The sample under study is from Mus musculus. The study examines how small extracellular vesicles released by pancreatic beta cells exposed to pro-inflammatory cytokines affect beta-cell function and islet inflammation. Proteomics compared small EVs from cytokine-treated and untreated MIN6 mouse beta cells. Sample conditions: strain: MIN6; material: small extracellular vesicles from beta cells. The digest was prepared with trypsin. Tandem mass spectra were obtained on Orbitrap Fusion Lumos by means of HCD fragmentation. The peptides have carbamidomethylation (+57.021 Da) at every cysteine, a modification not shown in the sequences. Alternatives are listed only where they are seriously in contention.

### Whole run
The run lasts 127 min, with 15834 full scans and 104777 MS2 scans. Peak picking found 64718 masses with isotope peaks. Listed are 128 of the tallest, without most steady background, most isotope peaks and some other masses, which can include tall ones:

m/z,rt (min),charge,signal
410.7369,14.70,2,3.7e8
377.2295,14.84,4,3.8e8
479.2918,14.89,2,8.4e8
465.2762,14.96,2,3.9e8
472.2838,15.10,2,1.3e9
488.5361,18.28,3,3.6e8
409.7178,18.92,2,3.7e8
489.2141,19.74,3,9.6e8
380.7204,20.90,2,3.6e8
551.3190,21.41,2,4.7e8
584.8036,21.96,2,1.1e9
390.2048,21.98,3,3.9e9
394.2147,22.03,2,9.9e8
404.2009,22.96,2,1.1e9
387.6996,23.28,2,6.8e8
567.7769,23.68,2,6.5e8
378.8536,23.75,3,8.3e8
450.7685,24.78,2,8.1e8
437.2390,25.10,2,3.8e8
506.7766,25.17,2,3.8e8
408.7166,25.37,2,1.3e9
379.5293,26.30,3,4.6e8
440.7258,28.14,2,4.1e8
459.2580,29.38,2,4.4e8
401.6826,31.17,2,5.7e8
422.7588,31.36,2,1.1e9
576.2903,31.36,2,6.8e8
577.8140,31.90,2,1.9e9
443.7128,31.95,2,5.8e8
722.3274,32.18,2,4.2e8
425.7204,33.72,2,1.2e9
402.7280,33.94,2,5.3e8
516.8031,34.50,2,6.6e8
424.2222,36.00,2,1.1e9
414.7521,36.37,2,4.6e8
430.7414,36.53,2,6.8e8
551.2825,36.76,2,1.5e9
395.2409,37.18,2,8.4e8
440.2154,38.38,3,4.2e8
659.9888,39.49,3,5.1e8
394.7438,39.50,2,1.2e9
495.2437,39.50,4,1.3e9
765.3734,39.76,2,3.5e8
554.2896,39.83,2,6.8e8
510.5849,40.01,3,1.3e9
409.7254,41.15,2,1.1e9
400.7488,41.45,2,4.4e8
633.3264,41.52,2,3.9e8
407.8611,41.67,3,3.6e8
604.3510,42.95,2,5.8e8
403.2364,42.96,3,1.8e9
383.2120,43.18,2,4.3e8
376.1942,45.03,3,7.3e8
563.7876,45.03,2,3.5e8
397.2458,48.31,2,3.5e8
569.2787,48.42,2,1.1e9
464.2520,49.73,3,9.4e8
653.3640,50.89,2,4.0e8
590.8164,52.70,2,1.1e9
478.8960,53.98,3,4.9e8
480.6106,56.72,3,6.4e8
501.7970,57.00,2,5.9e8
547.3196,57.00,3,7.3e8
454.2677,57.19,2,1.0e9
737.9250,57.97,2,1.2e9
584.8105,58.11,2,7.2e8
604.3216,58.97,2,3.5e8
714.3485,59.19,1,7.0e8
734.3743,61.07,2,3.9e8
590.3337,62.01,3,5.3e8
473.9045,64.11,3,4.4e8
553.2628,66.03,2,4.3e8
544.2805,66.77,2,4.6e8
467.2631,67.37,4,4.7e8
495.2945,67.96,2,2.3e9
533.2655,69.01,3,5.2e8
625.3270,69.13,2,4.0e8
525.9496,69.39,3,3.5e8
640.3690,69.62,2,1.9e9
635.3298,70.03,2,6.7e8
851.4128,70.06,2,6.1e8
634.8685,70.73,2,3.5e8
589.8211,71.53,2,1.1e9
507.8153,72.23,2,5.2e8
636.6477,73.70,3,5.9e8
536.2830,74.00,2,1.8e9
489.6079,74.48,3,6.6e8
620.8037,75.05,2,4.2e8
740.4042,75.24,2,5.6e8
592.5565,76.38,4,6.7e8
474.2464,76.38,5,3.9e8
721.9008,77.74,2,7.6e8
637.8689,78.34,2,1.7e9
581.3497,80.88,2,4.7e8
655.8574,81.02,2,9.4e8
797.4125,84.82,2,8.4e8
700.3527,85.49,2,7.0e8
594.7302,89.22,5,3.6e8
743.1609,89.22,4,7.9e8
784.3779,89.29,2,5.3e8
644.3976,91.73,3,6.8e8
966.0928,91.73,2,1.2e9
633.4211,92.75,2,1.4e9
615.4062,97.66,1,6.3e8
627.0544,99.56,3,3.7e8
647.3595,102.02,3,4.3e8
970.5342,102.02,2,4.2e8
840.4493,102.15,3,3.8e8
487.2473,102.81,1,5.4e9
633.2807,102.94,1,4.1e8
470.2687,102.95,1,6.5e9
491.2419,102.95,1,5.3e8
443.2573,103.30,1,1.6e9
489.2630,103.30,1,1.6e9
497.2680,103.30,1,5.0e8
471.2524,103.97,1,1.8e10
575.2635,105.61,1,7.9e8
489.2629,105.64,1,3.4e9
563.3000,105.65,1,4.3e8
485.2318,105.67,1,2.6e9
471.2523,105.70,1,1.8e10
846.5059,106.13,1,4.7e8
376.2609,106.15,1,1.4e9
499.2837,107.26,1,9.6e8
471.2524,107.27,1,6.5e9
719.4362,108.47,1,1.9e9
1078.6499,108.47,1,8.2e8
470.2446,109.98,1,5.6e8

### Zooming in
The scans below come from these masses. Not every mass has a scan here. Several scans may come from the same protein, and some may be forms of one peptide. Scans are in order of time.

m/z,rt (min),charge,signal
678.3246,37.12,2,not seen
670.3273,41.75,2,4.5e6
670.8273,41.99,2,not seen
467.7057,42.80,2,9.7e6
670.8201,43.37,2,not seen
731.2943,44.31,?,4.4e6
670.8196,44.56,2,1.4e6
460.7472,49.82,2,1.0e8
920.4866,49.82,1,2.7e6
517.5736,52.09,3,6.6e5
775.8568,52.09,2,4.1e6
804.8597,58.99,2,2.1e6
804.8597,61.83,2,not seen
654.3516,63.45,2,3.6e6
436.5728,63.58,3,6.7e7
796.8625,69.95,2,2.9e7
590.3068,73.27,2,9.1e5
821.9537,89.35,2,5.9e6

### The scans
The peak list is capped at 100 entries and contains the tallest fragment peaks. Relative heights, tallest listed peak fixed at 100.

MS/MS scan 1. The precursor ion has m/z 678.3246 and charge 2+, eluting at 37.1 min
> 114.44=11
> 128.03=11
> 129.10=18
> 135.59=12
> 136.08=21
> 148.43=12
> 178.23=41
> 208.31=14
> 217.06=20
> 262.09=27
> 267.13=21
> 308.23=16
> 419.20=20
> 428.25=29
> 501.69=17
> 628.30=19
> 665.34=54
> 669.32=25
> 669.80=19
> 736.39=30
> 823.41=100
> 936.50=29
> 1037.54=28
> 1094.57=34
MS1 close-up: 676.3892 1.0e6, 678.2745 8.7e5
Top hit: M[+15.9949]NGTLSAGAAAGYR, 0.90
Protein: Sodium-coupled neutral amino acid transporter 5 (Slc38a5, Q3U1J0)
Ion assignments: immonium Y = 136.08 | b2 = 262.09 | y7 = 665.34 | p-H2O(2+) = 669.32 | p-NH3(2+) = 669.80 | y8 = 736.39 | y9 = 823.41 | y10 = 936.50 | y11 = 1037.54 | y12 = 1094.57

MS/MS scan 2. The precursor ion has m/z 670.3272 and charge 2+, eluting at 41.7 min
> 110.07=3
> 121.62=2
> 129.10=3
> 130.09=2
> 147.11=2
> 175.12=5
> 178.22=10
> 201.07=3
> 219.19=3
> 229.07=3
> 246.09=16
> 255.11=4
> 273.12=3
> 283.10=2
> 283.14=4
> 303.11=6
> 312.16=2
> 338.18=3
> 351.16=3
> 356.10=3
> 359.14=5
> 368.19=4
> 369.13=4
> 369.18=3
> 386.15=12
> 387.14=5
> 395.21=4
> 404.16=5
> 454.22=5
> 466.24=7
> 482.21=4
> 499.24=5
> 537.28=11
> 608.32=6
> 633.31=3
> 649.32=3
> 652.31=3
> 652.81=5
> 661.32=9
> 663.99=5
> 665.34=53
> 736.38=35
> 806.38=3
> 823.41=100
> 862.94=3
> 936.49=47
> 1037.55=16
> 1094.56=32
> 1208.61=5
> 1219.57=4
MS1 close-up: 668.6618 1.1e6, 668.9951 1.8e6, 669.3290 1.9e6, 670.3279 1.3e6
Relative to scan 1, the neutral mass is about 15.99 Da lighter. Recurring here: that scan's y7, y8, y9, y10, y11 and y12. Shifted by that mass: that scan's b2 to 246.09.
Top hit: MNGTLSAGAAAGYR, 0.99
Protein: Sodium-coupled neutral amino acid transporter 5 (Slc38a5, Q3U1J0)
Ion assignments: y1 = 175.12 | b2-NH3 = 229.07 | b2 = 246.09 | internal-NGT-H2O = 255.11 | internal-NGT = 273.12 | b3 = 303.11 | y2 = 338.18 | b4-H2O = 386.15 | y3 = 395.21 | b4 = 404.16 | y4 = 466.24 | b5-H2O = 499.24 | y5 = 537.28 | y6 = 608.32 | p-H2O(2+) = 661.32 | y7 = 665.34 | y8 = 736.38 | y9-NH3 = 806.38 | y9 = 823.41 | y10 = 936.49 | y11 = 1037.55 | y12 = 1094.56 | y13 = 1208.61

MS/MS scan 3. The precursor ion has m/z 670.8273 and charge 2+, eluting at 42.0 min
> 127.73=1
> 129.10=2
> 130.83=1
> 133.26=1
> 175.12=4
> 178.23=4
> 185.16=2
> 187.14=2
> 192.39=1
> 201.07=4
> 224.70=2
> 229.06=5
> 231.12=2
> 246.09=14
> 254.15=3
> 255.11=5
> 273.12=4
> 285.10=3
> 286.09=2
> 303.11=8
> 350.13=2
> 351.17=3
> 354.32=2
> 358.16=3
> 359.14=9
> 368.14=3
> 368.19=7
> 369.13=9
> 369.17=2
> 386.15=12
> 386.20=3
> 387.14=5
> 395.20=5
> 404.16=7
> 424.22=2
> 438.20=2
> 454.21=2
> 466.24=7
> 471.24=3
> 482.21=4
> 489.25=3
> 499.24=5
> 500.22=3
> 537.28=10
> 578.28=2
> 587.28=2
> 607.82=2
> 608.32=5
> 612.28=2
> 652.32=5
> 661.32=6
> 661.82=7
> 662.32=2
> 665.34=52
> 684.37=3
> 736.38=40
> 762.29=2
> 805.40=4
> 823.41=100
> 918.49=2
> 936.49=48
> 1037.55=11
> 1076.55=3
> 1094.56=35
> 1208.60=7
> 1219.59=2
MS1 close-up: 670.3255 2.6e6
Top hit: MNGTLSAGAAAGYR via the M+1 peak, 0.99
Protein: Sodium-coupled neutral amino acid transporter 5 (Slc38a5, Q3U1J0)
Ion assignments: y1 = 175.12 | b2-NH3 = 229.06 | b2 = 246.09 | internal-NGT-H2O = 255.11 | internal-NGT = 273.12 | b3-H2O = 285.10 | b3-NH3 = 286.09 | b3 = 303.11 | b4-H2O = 386.15 | internal-NGTL = 386.20 | b4-NH3 = 387.14 | y3 = 395.20 | b4 = 404.16 | y4 = 466.24 | b5-H2O = 499.24 | b5-NH3 = 500.22 | y5 = 537.28 | y6 = 608.32 | p-H2O(2+) = 661.32 | p-H2O(2+) isotope = 661.82 | y7 = 665.34 | y8 = 736.38 | y9-H2O = 805.40 | y9 = 823.41 | y10-H2O = 918.49 | y10 = 936.49 | y11 = 1037.55 | y12-H2O = 1076.55 | y12 = 1094.56 | y13 = 1208.60

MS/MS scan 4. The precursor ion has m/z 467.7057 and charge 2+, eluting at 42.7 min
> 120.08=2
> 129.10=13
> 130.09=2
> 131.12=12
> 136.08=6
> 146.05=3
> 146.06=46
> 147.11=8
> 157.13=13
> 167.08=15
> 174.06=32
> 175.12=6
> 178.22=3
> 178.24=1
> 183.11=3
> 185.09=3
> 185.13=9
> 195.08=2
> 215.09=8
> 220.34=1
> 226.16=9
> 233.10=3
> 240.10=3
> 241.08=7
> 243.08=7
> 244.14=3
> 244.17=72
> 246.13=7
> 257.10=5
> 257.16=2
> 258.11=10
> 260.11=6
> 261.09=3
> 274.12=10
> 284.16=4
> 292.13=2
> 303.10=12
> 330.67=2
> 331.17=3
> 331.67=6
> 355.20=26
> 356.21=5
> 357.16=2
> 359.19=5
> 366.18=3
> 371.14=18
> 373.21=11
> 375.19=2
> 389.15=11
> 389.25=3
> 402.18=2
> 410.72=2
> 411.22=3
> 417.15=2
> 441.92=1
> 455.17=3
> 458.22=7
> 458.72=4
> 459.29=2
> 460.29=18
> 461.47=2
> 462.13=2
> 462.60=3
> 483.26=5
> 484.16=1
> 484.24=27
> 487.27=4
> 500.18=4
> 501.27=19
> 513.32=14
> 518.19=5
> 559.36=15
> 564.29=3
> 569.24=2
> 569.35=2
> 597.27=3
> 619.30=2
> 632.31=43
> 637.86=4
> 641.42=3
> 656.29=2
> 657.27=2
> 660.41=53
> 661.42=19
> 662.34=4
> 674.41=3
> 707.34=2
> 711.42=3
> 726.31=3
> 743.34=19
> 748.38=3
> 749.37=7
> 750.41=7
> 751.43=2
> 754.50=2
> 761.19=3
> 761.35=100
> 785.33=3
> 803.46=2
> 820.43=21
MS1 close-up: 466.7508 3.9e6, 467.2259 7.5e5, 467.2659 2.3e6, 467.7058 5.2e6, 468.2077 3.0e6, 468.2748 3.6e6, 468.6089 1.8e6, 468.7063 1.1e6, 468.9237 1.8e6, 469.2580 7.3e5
Top hit: [+42.0106]-MEMQEPK, 0.99
Protein: Sodium-coupled neutral amino acid transporter 5 (Slc38a5, Q3U1J0)
Ion assignments: y1-H2O = 129.10 | y1-NH3 = 130.09 | a1 = 146.06 | y1 = 147.11 | b1 = 174.06 | y2-H2O = 226.16 | internal-EM-CO = 233.10 | internal-QE-H2O = 240.10 | internal-EM-H2O = 243.08 | y2 = 244.17 | internal-QE = 258.11 | internal-MQ = 260.11 | internal-EM = 261.09 | b2 = 303.10 | y3-H2O = 355.20 | internal-EMQ-H2O = 371.14 | y3 = 373.21 | internal-EMQ = 389.15 | y4-H2O = 483.26 | y4-NH3 = 484.24 | y4 = 501.27 | internal-EMQE = 518.19 | y5 = 632.31 | y6-H2O = 743.34 | y6 = 761.35
Probably mixed in: LCTVATLR (2+), giving y1 = 175.12 | b2 = 274.12 | y3 = 389.25 | y4 = 460.29 | y5 = 559.36 | y6 = 660.41 | y7 = 820.43

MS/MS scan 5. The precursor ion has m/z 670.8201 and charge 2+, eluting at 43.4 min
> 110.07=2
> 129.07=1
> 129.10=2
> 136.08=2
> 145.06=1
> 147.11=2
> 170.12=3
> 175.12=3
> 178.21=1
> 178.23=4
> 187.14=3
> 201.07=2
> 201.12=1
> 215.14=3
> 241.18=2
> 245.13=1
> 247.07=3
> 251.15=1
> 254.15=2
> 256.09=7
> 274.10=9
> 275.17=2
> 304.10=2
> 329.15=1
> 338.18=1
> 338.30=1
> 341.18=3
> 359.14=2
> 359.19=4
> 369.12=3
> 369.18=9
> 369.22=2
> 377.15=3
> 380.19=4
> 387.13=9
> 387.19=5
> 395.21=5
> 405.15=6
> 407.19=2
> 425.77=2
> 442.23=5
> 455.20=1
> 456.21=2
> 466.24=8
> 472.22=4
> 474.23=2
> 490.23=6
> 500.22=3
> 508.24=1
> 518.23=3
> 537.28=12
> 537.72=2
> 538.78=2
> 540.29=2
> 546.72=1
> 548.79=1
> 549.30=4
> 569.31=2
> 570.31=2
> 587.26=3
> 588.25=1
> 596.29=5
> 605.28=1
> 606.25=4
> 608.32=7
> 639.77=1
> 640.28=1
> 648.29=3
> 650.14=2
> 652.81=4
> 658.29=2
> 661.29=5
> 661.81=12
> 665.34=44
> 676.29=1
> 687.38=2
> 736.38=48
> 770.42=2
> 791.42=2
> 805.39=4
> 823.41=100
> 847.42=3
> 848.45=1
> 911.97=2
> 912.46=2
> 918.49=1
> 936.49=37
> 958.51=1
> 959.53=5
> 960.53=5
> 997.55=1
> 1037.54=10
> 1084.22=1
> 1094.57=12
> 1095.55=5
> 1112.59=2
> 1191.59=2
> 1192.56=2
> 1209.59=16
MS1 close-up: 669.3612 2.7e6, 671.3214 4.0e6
Against scan 2, this peptide measures about 0.99 Da heavier. Shared peaks include scan 2's y5, y6, y7, y8, y9, y10, y11 and y12. Moved by the same mass: that scan's b2 to 247.07, b3 to 304.10, b4 to 405.15, y13 to 1209.59.
Top hit: MN[+0.9840]GTLSAGAAAGYR, 0.99
Protein: Sodium-coupled neutral amino acid transporter 5 (Slc38a5, Q3U1J0)
Ion assignments: internal-AG = 129.07 | immonium Y = 136.08 | y1 = 175.12 | internal-TL-CO = 187.14 | internal-LS = 201.12 | internal-TL = 215.14 | b2 = 247.07 | internal-N[+0.9840]GT-H2O = 256.09 | internal-N[+0.9840]GT = 274.10 | b3 = 304.10 | y2 = 338.18 | internal-GTLS = 359.19 | a4 = 377.15 | b4-H2O = 387.13 | internal-N[+0.9840]GTL = 387.19 | y3 = 395.21 | b4 = 405.15 | y4 = 466.24 | a5 = 490.23 | b5-H2O = 500.22 | b5 = 518.23 | y5 = 537.28 | y12-H2O(2+) = 538.78 | b6-H2O = 587.26 | y13-H2O(2+) = 596.29 | y6 = 608.32 | b7-H2O = 658.29 | p-H2O(2+) = 661.81 | y7 = 665.34 | b7 = 676.29 | y8 = 736.38 | y9-H2O = 805.39 | y9 = 823.41 | y10-H2O = 918.49 | y10 = 936.49 | y11 = 1037.54 | y12 = 1094.57 | y13-H2O = 1191.59 | y13-NH3 = 1192.56 | y13 = 1209.59

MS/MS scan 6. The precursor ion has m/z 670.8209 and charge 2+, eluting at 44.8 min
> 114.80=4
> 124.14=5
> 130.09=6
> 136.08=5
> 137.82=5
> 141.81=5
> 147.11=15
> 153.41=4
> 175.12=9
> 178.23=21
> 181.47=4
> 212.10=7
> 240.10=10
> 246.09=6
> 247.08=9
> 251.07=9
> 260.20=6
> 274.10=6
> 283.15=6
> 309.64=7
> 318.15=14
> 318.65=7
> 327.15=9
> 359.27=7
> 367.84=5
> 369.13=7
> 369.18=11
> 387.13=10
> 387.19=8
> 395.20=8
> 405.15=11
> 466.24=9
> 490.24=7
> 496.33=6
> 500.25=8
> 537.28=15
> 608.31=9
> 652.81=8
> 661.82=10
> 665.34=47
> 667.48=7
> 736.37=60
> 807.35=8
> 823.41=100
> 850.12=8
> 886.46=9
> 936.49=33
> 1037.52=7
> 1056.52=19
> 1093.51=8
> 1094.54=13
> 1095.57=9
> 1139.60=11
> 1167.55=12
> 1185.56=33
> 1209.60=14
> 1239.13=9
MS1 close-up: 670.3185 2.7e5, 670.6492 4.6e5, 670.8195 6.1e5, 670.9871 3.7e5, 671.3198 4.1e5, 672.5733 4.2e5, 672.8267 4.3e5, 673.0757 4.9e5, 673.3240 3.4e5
The same precursor as scan 5. Recurring here: scan 5's y6, y7, y8, y9, y10, y11, y12 and y13.
Top hit: MN[+0.9840]GTLSAGAAAGYR, 0.98
Protein: Sodium-coupled neutral amino acid transporter 5 (Slc38a5, Q3U1J0)
Ion assignments: immonium Y = 136.08 | y1 = 175.12 | b2 = 247.08 | internal-N[+0.9840]GT = 274.10 | b4-H2O = 387.13 | internal-N[+0.9840]GTL = 387.19 | y3 = 395.20 | b4 = 405.15 | y4 = 466.24 | y5 = 537.28 | y6 = 608.31 | p-H2O(2+) = 661.82 | y7 = 665.34 | y8 = 736.37 | y9 = 823.41 | y10 = 936.49 | y11 = 1037.52 | y12 = 1094.54 | y13 = 1209.60

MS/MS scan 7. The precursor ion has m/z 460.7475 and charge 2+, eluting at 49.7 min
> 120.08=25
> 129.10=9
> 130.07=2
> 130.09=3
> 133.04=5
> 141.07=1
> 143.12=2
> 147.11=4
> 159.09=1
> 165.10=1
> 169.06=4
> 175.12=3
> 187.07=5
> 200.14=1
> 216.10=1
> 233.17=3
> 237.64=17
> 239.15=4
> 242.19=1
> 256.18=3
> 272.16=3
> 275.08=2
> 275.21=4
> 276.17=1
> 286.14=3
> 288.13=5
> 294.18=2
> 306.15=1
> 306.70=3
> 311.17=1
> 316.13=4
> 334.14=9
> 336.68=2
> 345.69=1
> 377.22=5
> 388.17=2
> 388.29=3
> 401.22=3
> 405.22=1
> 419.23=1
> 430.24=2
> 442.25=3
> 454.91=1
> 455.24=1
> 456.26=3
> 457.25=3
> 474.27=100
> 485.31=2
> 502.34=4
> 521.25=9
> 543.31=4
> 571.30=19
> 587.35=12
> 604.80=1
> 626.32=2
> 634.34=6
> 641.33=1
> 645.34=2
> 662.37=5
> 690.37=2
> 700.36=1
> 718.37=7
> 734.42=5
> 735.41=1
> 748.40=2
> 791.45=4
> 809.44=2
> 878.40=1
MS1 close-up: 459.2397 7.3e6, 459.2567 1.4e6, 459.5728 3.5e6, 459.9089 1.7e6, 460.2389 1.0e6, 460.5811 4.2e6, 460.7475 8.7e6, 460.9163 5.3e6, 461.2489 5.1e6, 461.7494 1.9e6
Top hit: EGFLPTTR, 0.99
Protein: Sodium-coupled neutral amino acid transporter 5 (Slc38a5, Q3U1J0)
Ion assignments: immonium F = 120.08 | b2-H2O = 169.06 | y1 = 175.12 | b2 = 187.07 | y4(2+) = 237.64 | y2 = 276.17 | y5(2+) = 294.18 | a3 = 306.15 | b3-H2O = 316.13 | b3 = 334.14 | y3 = 377.22 | y4-H2O = 456.26 | y4-NH3 = 457.25 | y4 = 474.27 | y5 = 587.35 | y6 = 734.42 | y7 = 791.45
Probably mixed in: VRWEFCNLKK (3+), giving y1 = 147.11 | b2 = 256.18 | y2 = 275.21 | y3 = 388.29 | y4 = 502.34 | b4 = 571.30 | y5 = 662.37 | b5 = 718.37 | y6 = 809.44 | b6 = 878.40

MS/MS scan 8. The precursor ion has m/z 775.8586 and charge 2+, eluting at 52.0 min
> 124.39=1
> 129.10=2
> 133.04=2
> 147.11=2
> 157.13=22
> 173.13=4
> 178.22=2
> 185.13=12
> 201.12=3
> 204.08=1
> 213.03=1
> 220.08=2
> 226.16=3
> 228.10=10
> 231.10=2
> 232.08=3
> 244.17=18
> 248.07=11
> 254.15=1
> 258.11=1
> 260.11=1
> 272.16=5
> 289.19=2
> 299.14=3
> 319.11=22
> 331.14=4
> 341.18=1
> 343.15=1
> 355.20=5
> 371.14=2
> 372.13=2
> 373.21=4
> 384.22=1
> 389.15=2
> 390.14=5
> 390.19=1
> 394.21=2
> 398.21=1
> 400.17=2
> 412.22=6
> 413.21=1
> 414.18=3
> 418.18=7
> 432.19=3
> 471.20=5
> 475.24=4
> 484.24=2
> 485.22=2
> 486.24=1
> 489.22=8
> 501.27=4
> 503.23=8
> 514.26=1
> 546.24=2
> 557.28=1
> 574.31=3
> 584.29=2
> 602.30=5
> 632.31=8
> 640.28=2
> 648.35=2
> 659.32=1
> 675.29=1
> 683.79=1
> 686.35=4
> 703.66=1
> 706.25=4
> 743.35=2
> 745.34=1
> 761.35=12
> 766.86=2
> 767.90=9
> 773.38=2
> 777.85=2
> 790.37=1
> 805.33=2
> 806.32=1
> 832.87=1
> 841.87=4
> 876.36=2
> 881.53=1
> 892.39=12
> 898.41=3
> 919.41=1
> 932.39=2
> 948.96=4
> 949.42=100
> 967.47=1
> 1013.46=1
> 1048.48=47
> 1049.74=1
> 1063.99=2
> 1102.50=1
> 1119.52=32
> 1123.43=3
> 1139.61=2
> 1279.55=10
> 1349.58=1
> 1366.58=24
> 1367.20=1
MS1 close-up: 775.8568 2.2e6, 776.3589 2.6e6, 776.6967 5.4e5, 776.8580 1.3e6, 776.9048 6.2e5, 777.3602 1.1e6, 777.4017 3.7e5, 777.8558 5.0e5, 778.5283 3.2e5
Against scan 4, the neutral mass is about 616.31 Da heavier. Shared peaks include that scan's y1, y2, y3, y4, y5 and y6. Moved by the same mass: scan 4's b1 to 790.37 (b8 here), b2 to 919.41 (b9 here).
Top hit: AISCAVGMEMQEPK, 0.99
Protein: Sodium-coupled neutral amino acid transporter 5 (Slc38a5, Q3U1J0)
Ion assignments: y1-H2O = 129.10 | immonium C(cam) = 133.04 | y1 = 147.11 | a2 = 157.13 | internal-IS-CO = 173.13 | b2 = 185.13 | internal-IS = 201.12 | internal-CA-CO = 204.08 | internal-SC-CO = 220.08 | y2-H2O = 226.16 | internal-CA = 232.08 | y2 = 244.17 | internal-SC = 248.07 | b3-H2O = 254.15 | internal-QE = 258.11 | internal-MQ = 260.11 | b3 = 272.16 | internal-SCA = 319.11 | internal-CAV = 331.14 | y3-H2O = 355.20 | internal-EMQ-H2O = 371.14 | y3 = 373.21 | internal-EMQ = 389.15 | b4-H2O = 414.18 | internal-SCAV = 418.18 | b4 = 432.19 | a5 = 475.24 | y4-NH3 = 484.24 | b5-H2O = 485.22 | y4 = 501.27 | b5 = 503.23 | a6 = 574.31 | b6-H2O = 584.29 | b6 = 602.30 | y5 = 632.31 | y11(2+) = 640.28 | b7 = 659.32 | y12-NH3(2+) = 675.29 | y12(2+) = 683.79 | y6-H2O = 743.35 | y6 = 761.35 | p-H2O(2+) = 766.86 | b8 = 790.37 | y7 = 892.39 | b9 = 919.41 | y8-NH3 = 932.39 | y8 = 949.42 | y9 = 1048.48 | y10-NH3 = 1102.50 | y10 = 1119.52 | y11 = 1279.55 | y12 = 1366.58

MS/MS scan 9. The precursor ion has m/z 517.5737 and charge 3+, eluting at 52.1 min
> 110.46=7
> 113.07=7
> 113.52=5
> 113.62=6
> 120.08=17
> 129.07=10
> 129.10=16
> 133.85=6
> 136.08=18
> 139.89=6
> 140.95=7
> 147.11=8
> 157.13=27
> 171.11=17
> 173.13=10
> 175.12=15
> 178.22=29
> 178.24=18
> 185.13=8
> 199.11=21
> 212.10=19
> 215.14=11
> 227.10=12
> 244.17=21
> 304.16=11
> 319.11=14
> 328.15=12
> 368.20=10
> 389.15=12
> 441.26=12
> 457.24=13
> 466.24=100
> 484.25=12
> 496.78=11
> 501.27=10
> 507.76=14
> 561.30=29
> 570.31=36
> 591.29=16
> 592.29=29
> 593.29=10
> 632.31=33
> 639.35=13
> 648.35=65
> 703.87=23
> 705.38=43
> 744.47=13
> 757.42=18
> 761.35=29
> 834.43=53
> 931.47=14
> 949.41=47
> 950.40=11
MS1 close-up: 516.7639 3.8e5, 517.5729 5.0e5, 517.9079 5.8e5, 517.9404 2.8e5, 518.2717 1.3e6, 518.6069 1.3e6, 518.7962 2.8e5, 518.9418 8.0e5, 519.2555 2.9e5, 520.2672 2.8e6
The same neutral mass as scan 8, in a different charge state and at about the same time. The peaks in common include that scan's b2, y1, y2, y4, y5, y6 and y8.
Top hit: AISCAVGMEMQEPK, 0.99
Protein: Sodium-coupled neutral amino acid transporter 5 (Slc38a5, Q3U1J0)
Ion assignments: y1-H2O = 129.10 | y1 = 147.11 | a2 = 157.13 | b2 = 185.13 | y2 = 244.17 | y4 = 501.27 | y5 = 632.31 | y6 = 761.35 | y8 = 949.41

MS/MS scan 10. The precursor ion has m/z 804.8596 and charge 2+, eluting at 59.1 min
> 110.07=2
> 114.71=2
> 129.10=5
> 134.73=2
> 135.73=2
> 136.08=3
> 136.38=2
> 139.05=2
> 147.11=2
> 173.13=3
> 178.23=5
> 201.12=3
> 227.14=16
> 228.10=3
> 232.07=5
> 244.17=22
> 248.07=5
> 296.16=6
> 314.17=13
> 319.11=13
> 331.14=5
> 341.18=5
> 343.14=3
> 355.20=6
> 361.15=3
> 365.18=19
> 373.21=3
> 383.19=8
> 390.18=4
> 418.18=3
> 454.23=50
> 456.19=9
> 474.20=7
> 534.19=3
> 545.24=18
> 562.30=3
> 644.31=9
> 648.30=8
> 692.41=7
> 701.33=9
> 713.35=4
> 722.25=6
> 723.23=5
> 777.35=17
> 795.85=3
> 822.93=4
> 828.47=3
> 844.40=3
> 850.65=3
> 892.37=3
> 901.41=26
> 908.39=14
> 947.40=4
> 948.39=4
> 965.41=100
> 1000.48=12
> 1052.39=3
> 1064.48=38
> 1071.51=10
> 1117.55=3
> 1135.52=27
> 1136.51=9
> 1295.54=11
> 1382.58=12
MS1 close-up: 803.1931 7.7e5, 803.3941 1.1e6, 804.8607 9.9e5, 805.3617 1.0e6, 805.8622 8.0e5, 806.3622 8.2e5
Against scan 8, the neutral mass is about 58.00 Da heavier. Recurring here: that scan's y1, y2 and y3.
Top hit: [+42.0106]-AISCAVGMEM[+15.9949]QEPK, 0.99
Protein: Sodium-coupled neutral amino acid transporter 5 (Slc38a5, Q3U1J0)
Ion assignments: y1-H2O = 129.10 | y1 = 147.11 | internal-IS-CO = 173.13 | internal-IS = 201.12 | b2 = 227.14 | internal-CA = 232.07 | y2 = 244.17 | internal-SC = 248.07 | b3-H2O = 296.16 | b3 = 314.17 | internal-SCA = 319.11 | internal-CAV = 331.14 | y3-H2O = 355.20 | y3 = 373.21 | b4-H2O = 456.19 | b4 = 474.20 | b5 = 545.24 | b6 = 644.31 | y5 = 648.30 | b7 = 701.33 | y6-CH4SO = 713.35 | y6 = 777.35 | p-H2O(2+) = 795.85 | y8-CH4SO = 901.41 | y7 = 908.39 | y8-H2O = 947.40 | y8-NH3 = 948.39 | y8 = 965.41 | y9-CH4SO = 1000.48 | y9 = 1064.48 | y10-CH4SO = 1071.51 | y10 = 1135.52 | y11 = 1295.54 | y12 = 1382.58

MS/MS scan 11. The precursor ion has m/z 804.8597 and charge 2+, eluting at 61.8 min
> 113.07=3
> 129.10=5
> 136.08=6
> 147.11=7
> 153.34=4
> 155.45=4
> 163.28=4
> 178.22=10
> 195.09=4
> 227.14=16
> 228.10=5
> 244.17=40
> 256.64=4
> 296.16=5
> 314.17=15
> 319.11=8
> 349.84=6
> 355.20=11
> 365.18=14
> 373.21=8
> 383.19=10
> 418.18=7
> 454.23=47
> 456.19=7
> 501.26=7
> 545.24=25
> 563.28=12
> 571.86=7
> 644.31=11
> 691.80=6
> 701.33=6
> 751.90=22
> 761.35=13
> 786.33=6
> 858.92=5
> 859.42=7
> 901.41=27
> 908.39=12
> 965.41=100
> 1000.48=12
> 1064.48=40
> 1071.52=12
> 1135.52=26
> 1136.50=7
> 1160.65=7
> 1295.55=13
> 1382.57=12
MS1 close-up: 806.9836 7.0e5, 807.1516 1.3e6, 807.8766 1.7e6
The same precursor as scan 10, but 3 min later. A modification may sit on another residue here, which would move the fragments between the two sites. Shared peaks include scan 10's y2, y3, y7, y8, y9, y10, y11 and y12.
Top hit: [+42.0106]-AISCAVGM[+15.9949]EMQEPK, 0.95
Protein: Sodium-coupled neutral amino acid transporter 5 (Slc38a5, Q3U1J0)
Ion assignments: y1-H2O = 129.10 | y1 = 147.11 | b2 = 227.14 | y2 = 244.17 | b3-H2O = 296.16 | b3 = 314.17 | internal-SCA = 319.11 | y3-H2O = 355.20 | y3 = 373.21 | internal-SCAV = 418.18 | b4-H2O = 456.19 | y4 = 501.26 | b5 = 545.24 | b6 = 644.31 | y12(2+) = 691.80 | b7 = 701.33 | y6 = 761.35 | y8-CH4SO = 901.41 | y7 = 908.39 | y8 = 965.41 | y9-CH4SO = 1000.48 | y9 = 1064.48 | y10-CH4SO = 1071.52 | y10 = 1135.52 | y11 = 1295.55 | y12 = 1382.57

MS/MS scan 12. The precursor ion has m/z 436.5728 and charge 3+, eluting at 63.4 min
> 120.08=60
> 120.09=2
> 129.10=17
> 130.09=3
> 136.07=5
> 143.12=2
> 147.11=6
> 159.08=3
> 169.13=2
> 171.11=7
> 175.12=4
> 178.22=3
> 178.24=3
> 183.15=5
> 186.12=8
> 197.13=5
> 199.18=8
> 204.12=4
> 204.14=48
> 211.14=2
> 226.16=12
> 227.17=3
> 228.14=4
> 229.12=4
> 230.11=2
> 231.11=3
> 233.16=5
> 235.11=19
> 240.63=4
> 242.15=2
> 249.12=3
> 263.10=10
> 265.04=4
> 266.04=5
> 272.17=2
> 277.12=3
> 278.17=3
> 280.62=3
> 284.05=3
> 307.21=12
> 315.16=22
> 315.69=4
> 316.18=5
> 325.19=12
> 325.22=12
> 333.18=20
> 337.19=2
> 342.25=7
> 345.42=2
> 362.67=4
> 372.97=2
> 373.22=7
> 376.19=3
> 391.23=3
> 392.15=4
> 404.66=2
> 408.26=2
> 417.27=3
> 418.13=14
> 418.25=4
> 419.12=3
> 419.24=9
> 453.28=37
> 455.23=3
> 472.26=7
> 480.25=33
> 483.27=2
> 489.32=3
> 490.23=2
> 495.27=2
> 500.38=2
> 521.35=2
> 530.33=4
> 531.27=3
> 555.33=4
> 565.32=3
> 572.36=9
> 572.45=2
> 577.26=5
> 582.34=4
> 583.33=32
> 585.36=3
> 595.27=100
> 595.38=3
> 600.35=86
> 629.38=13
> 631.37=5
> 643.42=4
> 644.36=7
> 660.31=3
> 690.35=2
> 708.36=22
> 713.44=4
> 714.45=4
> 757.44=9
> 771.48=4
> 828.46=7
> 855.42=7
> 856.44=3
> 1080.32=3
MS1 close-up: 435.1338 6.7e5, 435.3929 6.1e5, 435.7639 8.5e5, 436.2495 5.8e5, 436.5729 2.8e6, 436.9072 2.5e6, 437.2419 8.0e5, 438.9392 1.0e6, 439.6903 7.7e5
Top hit: KPVQFLDFEGK, 0.99
Protein: Sodium-coupled neutral amino acid transporter 5 (Slc38a5, Q3U1J0)
Ion assignments: immonium F = 120.08 | y1-H2O = 129.10 | y1-NH3 = 130.09 | y1 = 147.11 | internal-PV-CO = 169.13 | y2-H2O = 186.12 | internal-PV = 197.13 | y2 = 204.14 | b2 = 226.16 | internal-VQ = 228.14 | internal-LD = 229.12 | internal-DF-CO = 235.11 | y4(2+) = 240.63 | internal-DF = 263.10 | b3-H2O = 307.21 | y3-H2O = 315.16 | internal-PVQ = 325.19 | b3 = 325.22 | y3 = 333.18 | internal-FLD = 376.19 | internal-DFE = 392.15 | b4 = 453.28 | internal-PVQF = 472.26 | y4 = 480.25 | a5 = 572.36 | y5-H2O = 577.26 | b5-H2O = 582.34 | b5-NH3 = 583.33 | y5 = 595.27 | b5 = 600.35 | y6-H2O = 690.35 | y6 = 708.36 | b6 = 713.44 | b7 = 828.46 | y7 = 855.42

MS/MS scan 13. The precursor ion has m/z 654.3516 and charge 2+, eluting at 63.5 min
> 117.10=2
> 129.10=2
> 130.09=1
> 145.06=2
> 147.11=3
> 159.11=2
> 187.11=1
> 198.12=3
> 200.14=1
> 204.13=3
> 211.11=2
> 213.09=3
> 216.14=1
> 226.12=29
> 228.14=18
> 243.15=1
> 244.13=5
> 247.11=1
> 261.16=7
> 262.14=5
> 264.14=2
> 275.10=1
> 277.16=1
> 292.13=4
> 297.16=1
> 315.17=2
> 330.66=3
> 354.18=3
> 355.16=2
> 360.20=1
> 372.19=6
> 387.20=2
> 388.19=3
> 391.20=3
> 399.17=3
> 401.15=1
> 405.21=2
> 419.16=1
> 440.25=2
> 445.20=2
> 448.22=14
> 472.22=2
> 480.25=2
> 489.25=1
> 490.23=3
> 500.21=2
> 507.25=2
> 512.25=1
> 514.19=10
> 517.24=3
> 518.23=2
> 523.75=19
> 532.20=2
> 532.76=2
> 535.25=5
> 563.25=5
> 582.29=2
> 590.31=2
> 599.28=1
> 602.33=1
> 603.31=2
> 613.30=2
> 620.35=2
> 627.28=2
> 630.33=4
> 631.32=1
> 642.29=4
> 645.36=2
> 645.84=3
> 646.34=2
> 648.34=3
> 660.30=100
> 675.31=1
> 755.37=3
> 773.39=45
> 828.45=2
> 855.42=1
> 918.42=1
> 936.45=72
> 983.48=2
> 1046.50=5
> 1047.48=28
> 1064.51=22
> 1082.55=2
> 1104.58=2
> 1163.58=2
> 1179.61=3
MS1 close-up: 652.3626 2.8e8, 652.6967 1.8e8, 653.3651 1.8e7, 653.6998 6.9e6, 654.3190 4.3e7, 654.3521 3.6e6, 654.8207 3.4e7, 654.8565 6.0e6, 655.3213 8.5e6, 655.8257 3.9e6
Same neutral mass as scan 12, at another charge and at about the same time. The peaks in common include that scan's b7, y1, y2, y4 and y7.
Top hit: KPVQFLDFEGK, 0.90
Protein: Sodium-coupled neutral amino acid transporter 5 (Slc38a5, Q3U1J0)
Ion assignments: y1-H2O = 129.10 | y1-NH3 = 130.09 | y1 = 147.11 | y2-NH3 = 187.11 | y2 = 204.13 | y3-H2O = 315.17 | y4 = 480.25 | y10(2+) = 590.31 | p-H2O(2+) = 645.36 | p-NH3(2+) = 645.84 | b7 = 828.45 | y7 = 855.42 | y8 = 983.48 | y9 = 1082.55 | b9 = 1104.58 | y10 = 1179.61

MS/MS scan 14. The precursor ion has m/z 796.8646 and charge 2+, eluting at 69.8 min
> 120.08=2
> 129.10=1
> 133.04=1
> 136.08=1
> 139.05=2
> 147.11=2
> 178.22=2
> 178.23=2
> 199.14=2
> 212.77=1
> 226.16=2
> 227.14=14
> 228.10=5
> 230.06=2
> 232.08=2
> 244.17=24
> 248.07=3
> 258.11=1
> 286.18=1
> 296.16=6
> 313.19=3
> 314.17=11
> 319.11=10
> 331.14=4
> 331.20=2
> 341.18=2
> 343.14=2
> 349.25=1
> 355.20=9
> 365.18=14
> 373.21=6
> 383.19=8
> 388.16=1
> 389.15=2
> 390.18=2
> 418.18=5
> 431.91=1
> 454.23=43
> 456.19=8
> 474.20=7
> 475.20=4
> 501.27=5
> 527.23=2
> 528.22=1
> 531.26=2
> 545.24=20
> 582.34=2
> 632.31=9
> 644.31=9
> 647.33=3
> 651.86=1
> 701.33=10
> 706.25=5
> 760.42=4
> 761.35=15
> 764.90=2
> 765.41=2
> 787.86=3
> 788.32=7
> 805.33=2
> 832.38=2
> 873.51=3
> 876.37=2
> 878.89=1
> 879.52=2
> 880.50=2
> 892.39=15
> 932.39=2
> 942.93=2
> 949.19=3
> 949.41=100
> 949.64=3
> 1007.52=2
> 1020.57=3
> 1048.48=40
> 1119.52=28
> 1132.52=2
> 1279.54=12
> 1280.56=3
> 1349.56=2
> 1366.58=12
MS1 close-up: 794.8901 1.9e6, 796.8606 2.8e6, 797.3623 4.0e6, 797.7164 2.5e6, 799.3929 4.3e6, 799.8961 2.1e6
Against scan 10, this peptide measures about 15.99 Da lighter. Shared peaks include scan 10's b3, b4, b5, b6, b7, y1, y2 and y3. Shifted by that mass: that scan's y5 to 632.31, y6 to 761.35, y7 to 892.39, y8 to 949.41, y9 to 1048.48.
Top hit: [+42.0106]-AISCAVGMEMQEPK, 0.99
Protein: Sodium-coupled neutral amino acid transporter 5 (Slc38a5, Q3U1J0)
Ion assignments: y1-H2O = 129.10 | immonium C(cam) = 133.04 | y1 = 147.11 | a2 = 199.14 | y2-H2O = 226.16 | b2 = 227.14 | internal-SC-H2O = 230.06 | internal-CA = 232.08 | y2 = 244.17 | internal-SC = 248.07 | internal-QE = 258.11 | a3 = 286.18 | b3-H2O = 296.16 | b3 = 314.17 | internal-SCA = 319.11 | internal-CAV = 331.14 | y3-H2O = 355.20 | y3 = 373.21 | internal-EMQ = 389.15 | internal-SCAV = 418.18 | b4-H2O = 456.19 | b4 = 474.20 | y4 = 501.27 | b5-H2O = 527.23 | b5 = 545.24 | y5 = 632.31 | b6 = 644.31 | b7 = 701.33 | y6 = 761.35 | p-H2O(2+) = 787.86 | b8 = 832.38 | y7 = 892.39 | y8-NH3 = 932.39 | y8 = 949.41 | y9 = 1048.48 | y10 = 1119.52 | b12 = 1349.56 | y12 = 1366.58
Probably mixed in: SHYADVDPENQNFLLESNLGK (3+), giving b3 = 388.16 | y6 = 647.33 | y7 = 760.42 | y8 = 873.51 | y9 = 1020.57

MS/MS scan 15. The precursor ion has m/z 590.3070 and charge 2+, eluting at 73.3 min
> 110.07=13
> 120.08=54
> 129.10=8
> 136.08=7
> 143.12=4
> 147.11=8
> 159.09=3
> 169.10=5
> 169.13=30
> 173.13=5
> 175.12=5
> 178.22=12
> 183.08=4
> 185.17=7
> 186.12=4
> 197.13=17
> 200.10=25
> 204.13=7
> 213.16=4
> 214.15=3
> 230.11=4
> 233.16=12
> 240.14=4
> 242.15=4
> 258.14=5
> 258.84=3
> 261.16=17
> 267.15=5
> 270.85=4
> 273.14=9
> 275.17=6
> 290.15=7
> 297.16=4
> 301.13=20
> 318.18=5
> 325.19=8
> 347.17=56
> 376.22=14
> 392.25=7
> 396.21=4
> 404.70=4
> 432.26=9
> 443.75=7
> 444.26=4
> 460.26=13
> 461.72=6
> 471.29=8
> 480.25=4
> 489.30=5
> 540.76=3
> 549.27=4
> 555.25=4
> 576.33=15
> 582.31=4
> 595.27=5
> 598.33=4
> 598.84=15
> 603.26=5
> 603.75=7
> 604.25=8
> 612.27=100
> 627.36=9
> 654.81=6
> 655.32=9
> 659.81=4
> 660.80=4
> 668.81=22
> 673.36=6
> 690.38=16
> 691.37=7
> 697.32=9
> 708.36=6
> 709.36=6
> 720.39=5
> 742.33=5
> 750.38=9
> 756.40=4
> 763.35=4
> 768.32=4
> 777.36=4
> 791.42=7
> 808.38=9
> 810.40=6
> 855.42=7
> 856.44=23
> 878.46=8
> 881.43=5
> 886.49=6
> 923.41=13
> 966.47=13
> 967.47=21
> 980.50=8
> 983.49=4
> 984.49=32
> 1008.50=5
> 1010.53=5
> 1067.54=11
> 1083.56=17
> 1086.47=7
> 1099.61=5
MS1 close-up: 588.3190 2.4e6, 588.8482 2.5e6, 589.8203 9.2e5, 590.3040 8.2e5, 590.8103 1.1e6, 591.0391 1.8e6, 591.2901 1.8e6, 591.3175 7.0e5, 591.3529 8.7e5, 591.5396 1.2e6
Relative to scan 13, the neutral mass is about 128.09 Da lighter. Recurring here: that scan's y1, y2, y4, y7 and y8.
Top hit: PVQFLDFEGK, 0.95
Protein: Sodium-coupled neutral amino acid transporter 5 (Slc38a5, Q3U1J0)
Ion assignments: immonium F = 120.08 | y1-H2O = 129.10 | y1 = 147.11 | a2 = 169.13 | y2-H2O = 186.12 | b2 = 197.13 | y2 = 204.13 | b3 = 325.19 | y4 = 480.25 | y5 = 595.27 | y6 = 708.36 | y7 = 855.42 | y8-NH3 = 966.47 | y8 = 983.49

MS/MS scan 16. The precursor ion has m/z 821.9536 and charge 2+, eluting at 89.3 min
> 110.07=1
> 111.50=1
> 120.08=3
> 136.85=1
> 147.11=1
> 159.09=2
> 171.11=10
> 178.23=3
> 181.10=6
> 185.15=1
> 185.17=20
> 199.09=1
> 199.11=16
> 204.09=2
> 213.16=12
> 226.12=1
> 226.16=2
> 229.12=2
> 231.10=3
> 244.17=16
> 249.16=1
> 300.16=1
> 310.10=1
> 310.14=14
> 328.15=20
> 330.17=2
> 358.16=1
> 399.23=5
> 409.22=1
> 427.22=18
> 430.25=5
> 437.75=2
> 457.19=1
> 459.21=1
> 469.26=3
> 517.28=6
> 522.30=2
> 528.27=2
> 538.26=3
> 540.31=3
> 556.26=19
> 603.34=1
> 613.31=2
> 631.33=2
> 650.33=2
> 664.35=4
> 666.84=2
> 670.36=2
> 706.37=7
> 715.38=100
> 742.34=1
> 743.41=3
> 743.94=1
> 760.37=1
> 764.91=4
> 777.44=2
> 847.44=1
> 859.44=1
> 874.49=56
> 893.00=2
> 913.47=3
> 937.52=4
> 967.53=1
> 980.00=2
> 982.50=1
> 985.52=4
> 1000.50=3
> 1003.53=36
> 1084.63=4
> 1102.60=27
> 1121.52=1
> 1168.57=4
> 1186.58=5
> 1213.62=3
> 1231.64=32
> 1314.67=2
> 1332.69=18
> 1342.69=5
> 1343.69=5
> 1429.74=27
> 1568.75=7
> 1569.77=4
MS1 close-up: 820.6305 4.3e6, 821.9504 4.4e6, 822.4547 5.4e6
Top hit: IVPTEVEPLFSWPK via the M+1 peak, 0.99
Protein: Sodium-coupled neutral amino acid transporter 5 (Slc38a5, Q3U1J0)
Ion assignments: immonium F = 120.08 | y1 = 147.11 | immonium W = 159.09 | internal-PT-CO = 171.11 | internal-PT-H2O = 181.10 | a2 = 185.17 | internal-PT = 199.11 | b2 = 213.16 | y2-H2O = 226.16 | internal-EV = 229.12 | internal-TE = 231.10 | y2 = 244.17 | internal-PTE-H2O = 310.14 | internal-PTE = 328.15 | internal-TEV = 330.17 | internal-EVE = 358.16 | internal-VPTE = 427.22 | y3 = 430.25 | y7(2+) = 437.75 | internal-TEVE = 459.21 | y4 = 517.28 | b5 = 540.31 | internal-PTEVE = 556.26 | internal-PLFSW = 631.33 | y5 = 664.35 | y11(2+) = 666.84 | y12-H2O(2+) = 706.37 | y12(2+) = 715.38 | y13(2+) = 764.91 | y6 = 777.44 | y7 = 874.49 | y8-H2O = 985.52 | y8 = 1003.53 | y9 = 1102.60 | y10-H2O = 1213.62 | y10 = 1231.64 | y11-H2O = 1314.67 | y11 = 1332.69 | y12 = 1429.74

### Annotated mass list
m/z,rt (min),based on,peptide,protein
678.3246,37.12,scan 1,M[+15.9949]NGTLSAGAAAGYR,Slc38a5
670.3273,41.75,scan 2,MNGTLSAGAAAGYR,Slc38a5
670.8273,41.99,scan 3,MNGTLSAGAAAGYR via the M+1 peak,Slc38a5
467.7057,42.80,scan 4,[+42.0106]-MEMQEPK,Slc38a5
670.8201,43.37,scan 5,MN[+0.9840]GTLSAGAAAGYR,Slc38a5
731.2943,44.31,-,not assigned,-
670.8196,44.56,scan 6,MN[+0.9840]GTLSAGAAAGYR,Slc38a5
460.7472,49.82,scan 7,EGFLPTTR,Slc38a5
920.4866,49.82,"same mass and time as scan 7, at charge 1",EGFLPTTR,Slc38a5
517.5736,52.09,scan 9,AISCAVGMEMQEPK,Slc38a5
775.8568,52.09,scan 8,AISCAVGMEMQEPK,Slc38a5
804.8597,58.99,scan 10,[+42.0106]-AISCAVGMEM[+15.9949]QEPK,Slc38a5
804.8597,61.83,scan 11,[+42.0106]-AISCAVGM[+15.9949]EMQEPK,Slc38a5
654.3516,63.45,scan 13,KPVQFLDFEGK,Slc38a5
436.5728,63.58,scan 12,KPVQFLDFEGK,Slc38a5
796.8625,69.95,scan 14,[+42.0106]-AISCAVGMEMQEPK,Slc38a5
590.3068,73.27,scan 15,PVQFLDFEGK,Slc38a5
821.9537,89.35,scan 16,IVPTEVEPLFSWPK via the M+1 peak,Slc38a5

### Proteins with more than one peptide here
- Scans 1, 2, 3, 4, 5, 6, 7, 8, 9, 10, 11, 12, 13, 14, 15 and 16: 7 peptides of Sodium-coupled neutral amino acid transporter 5 (Slc38a5, Q3U1J0). These scans cover residues 2-29, 33-40, 47-57 and 431-444 of its 479 residues.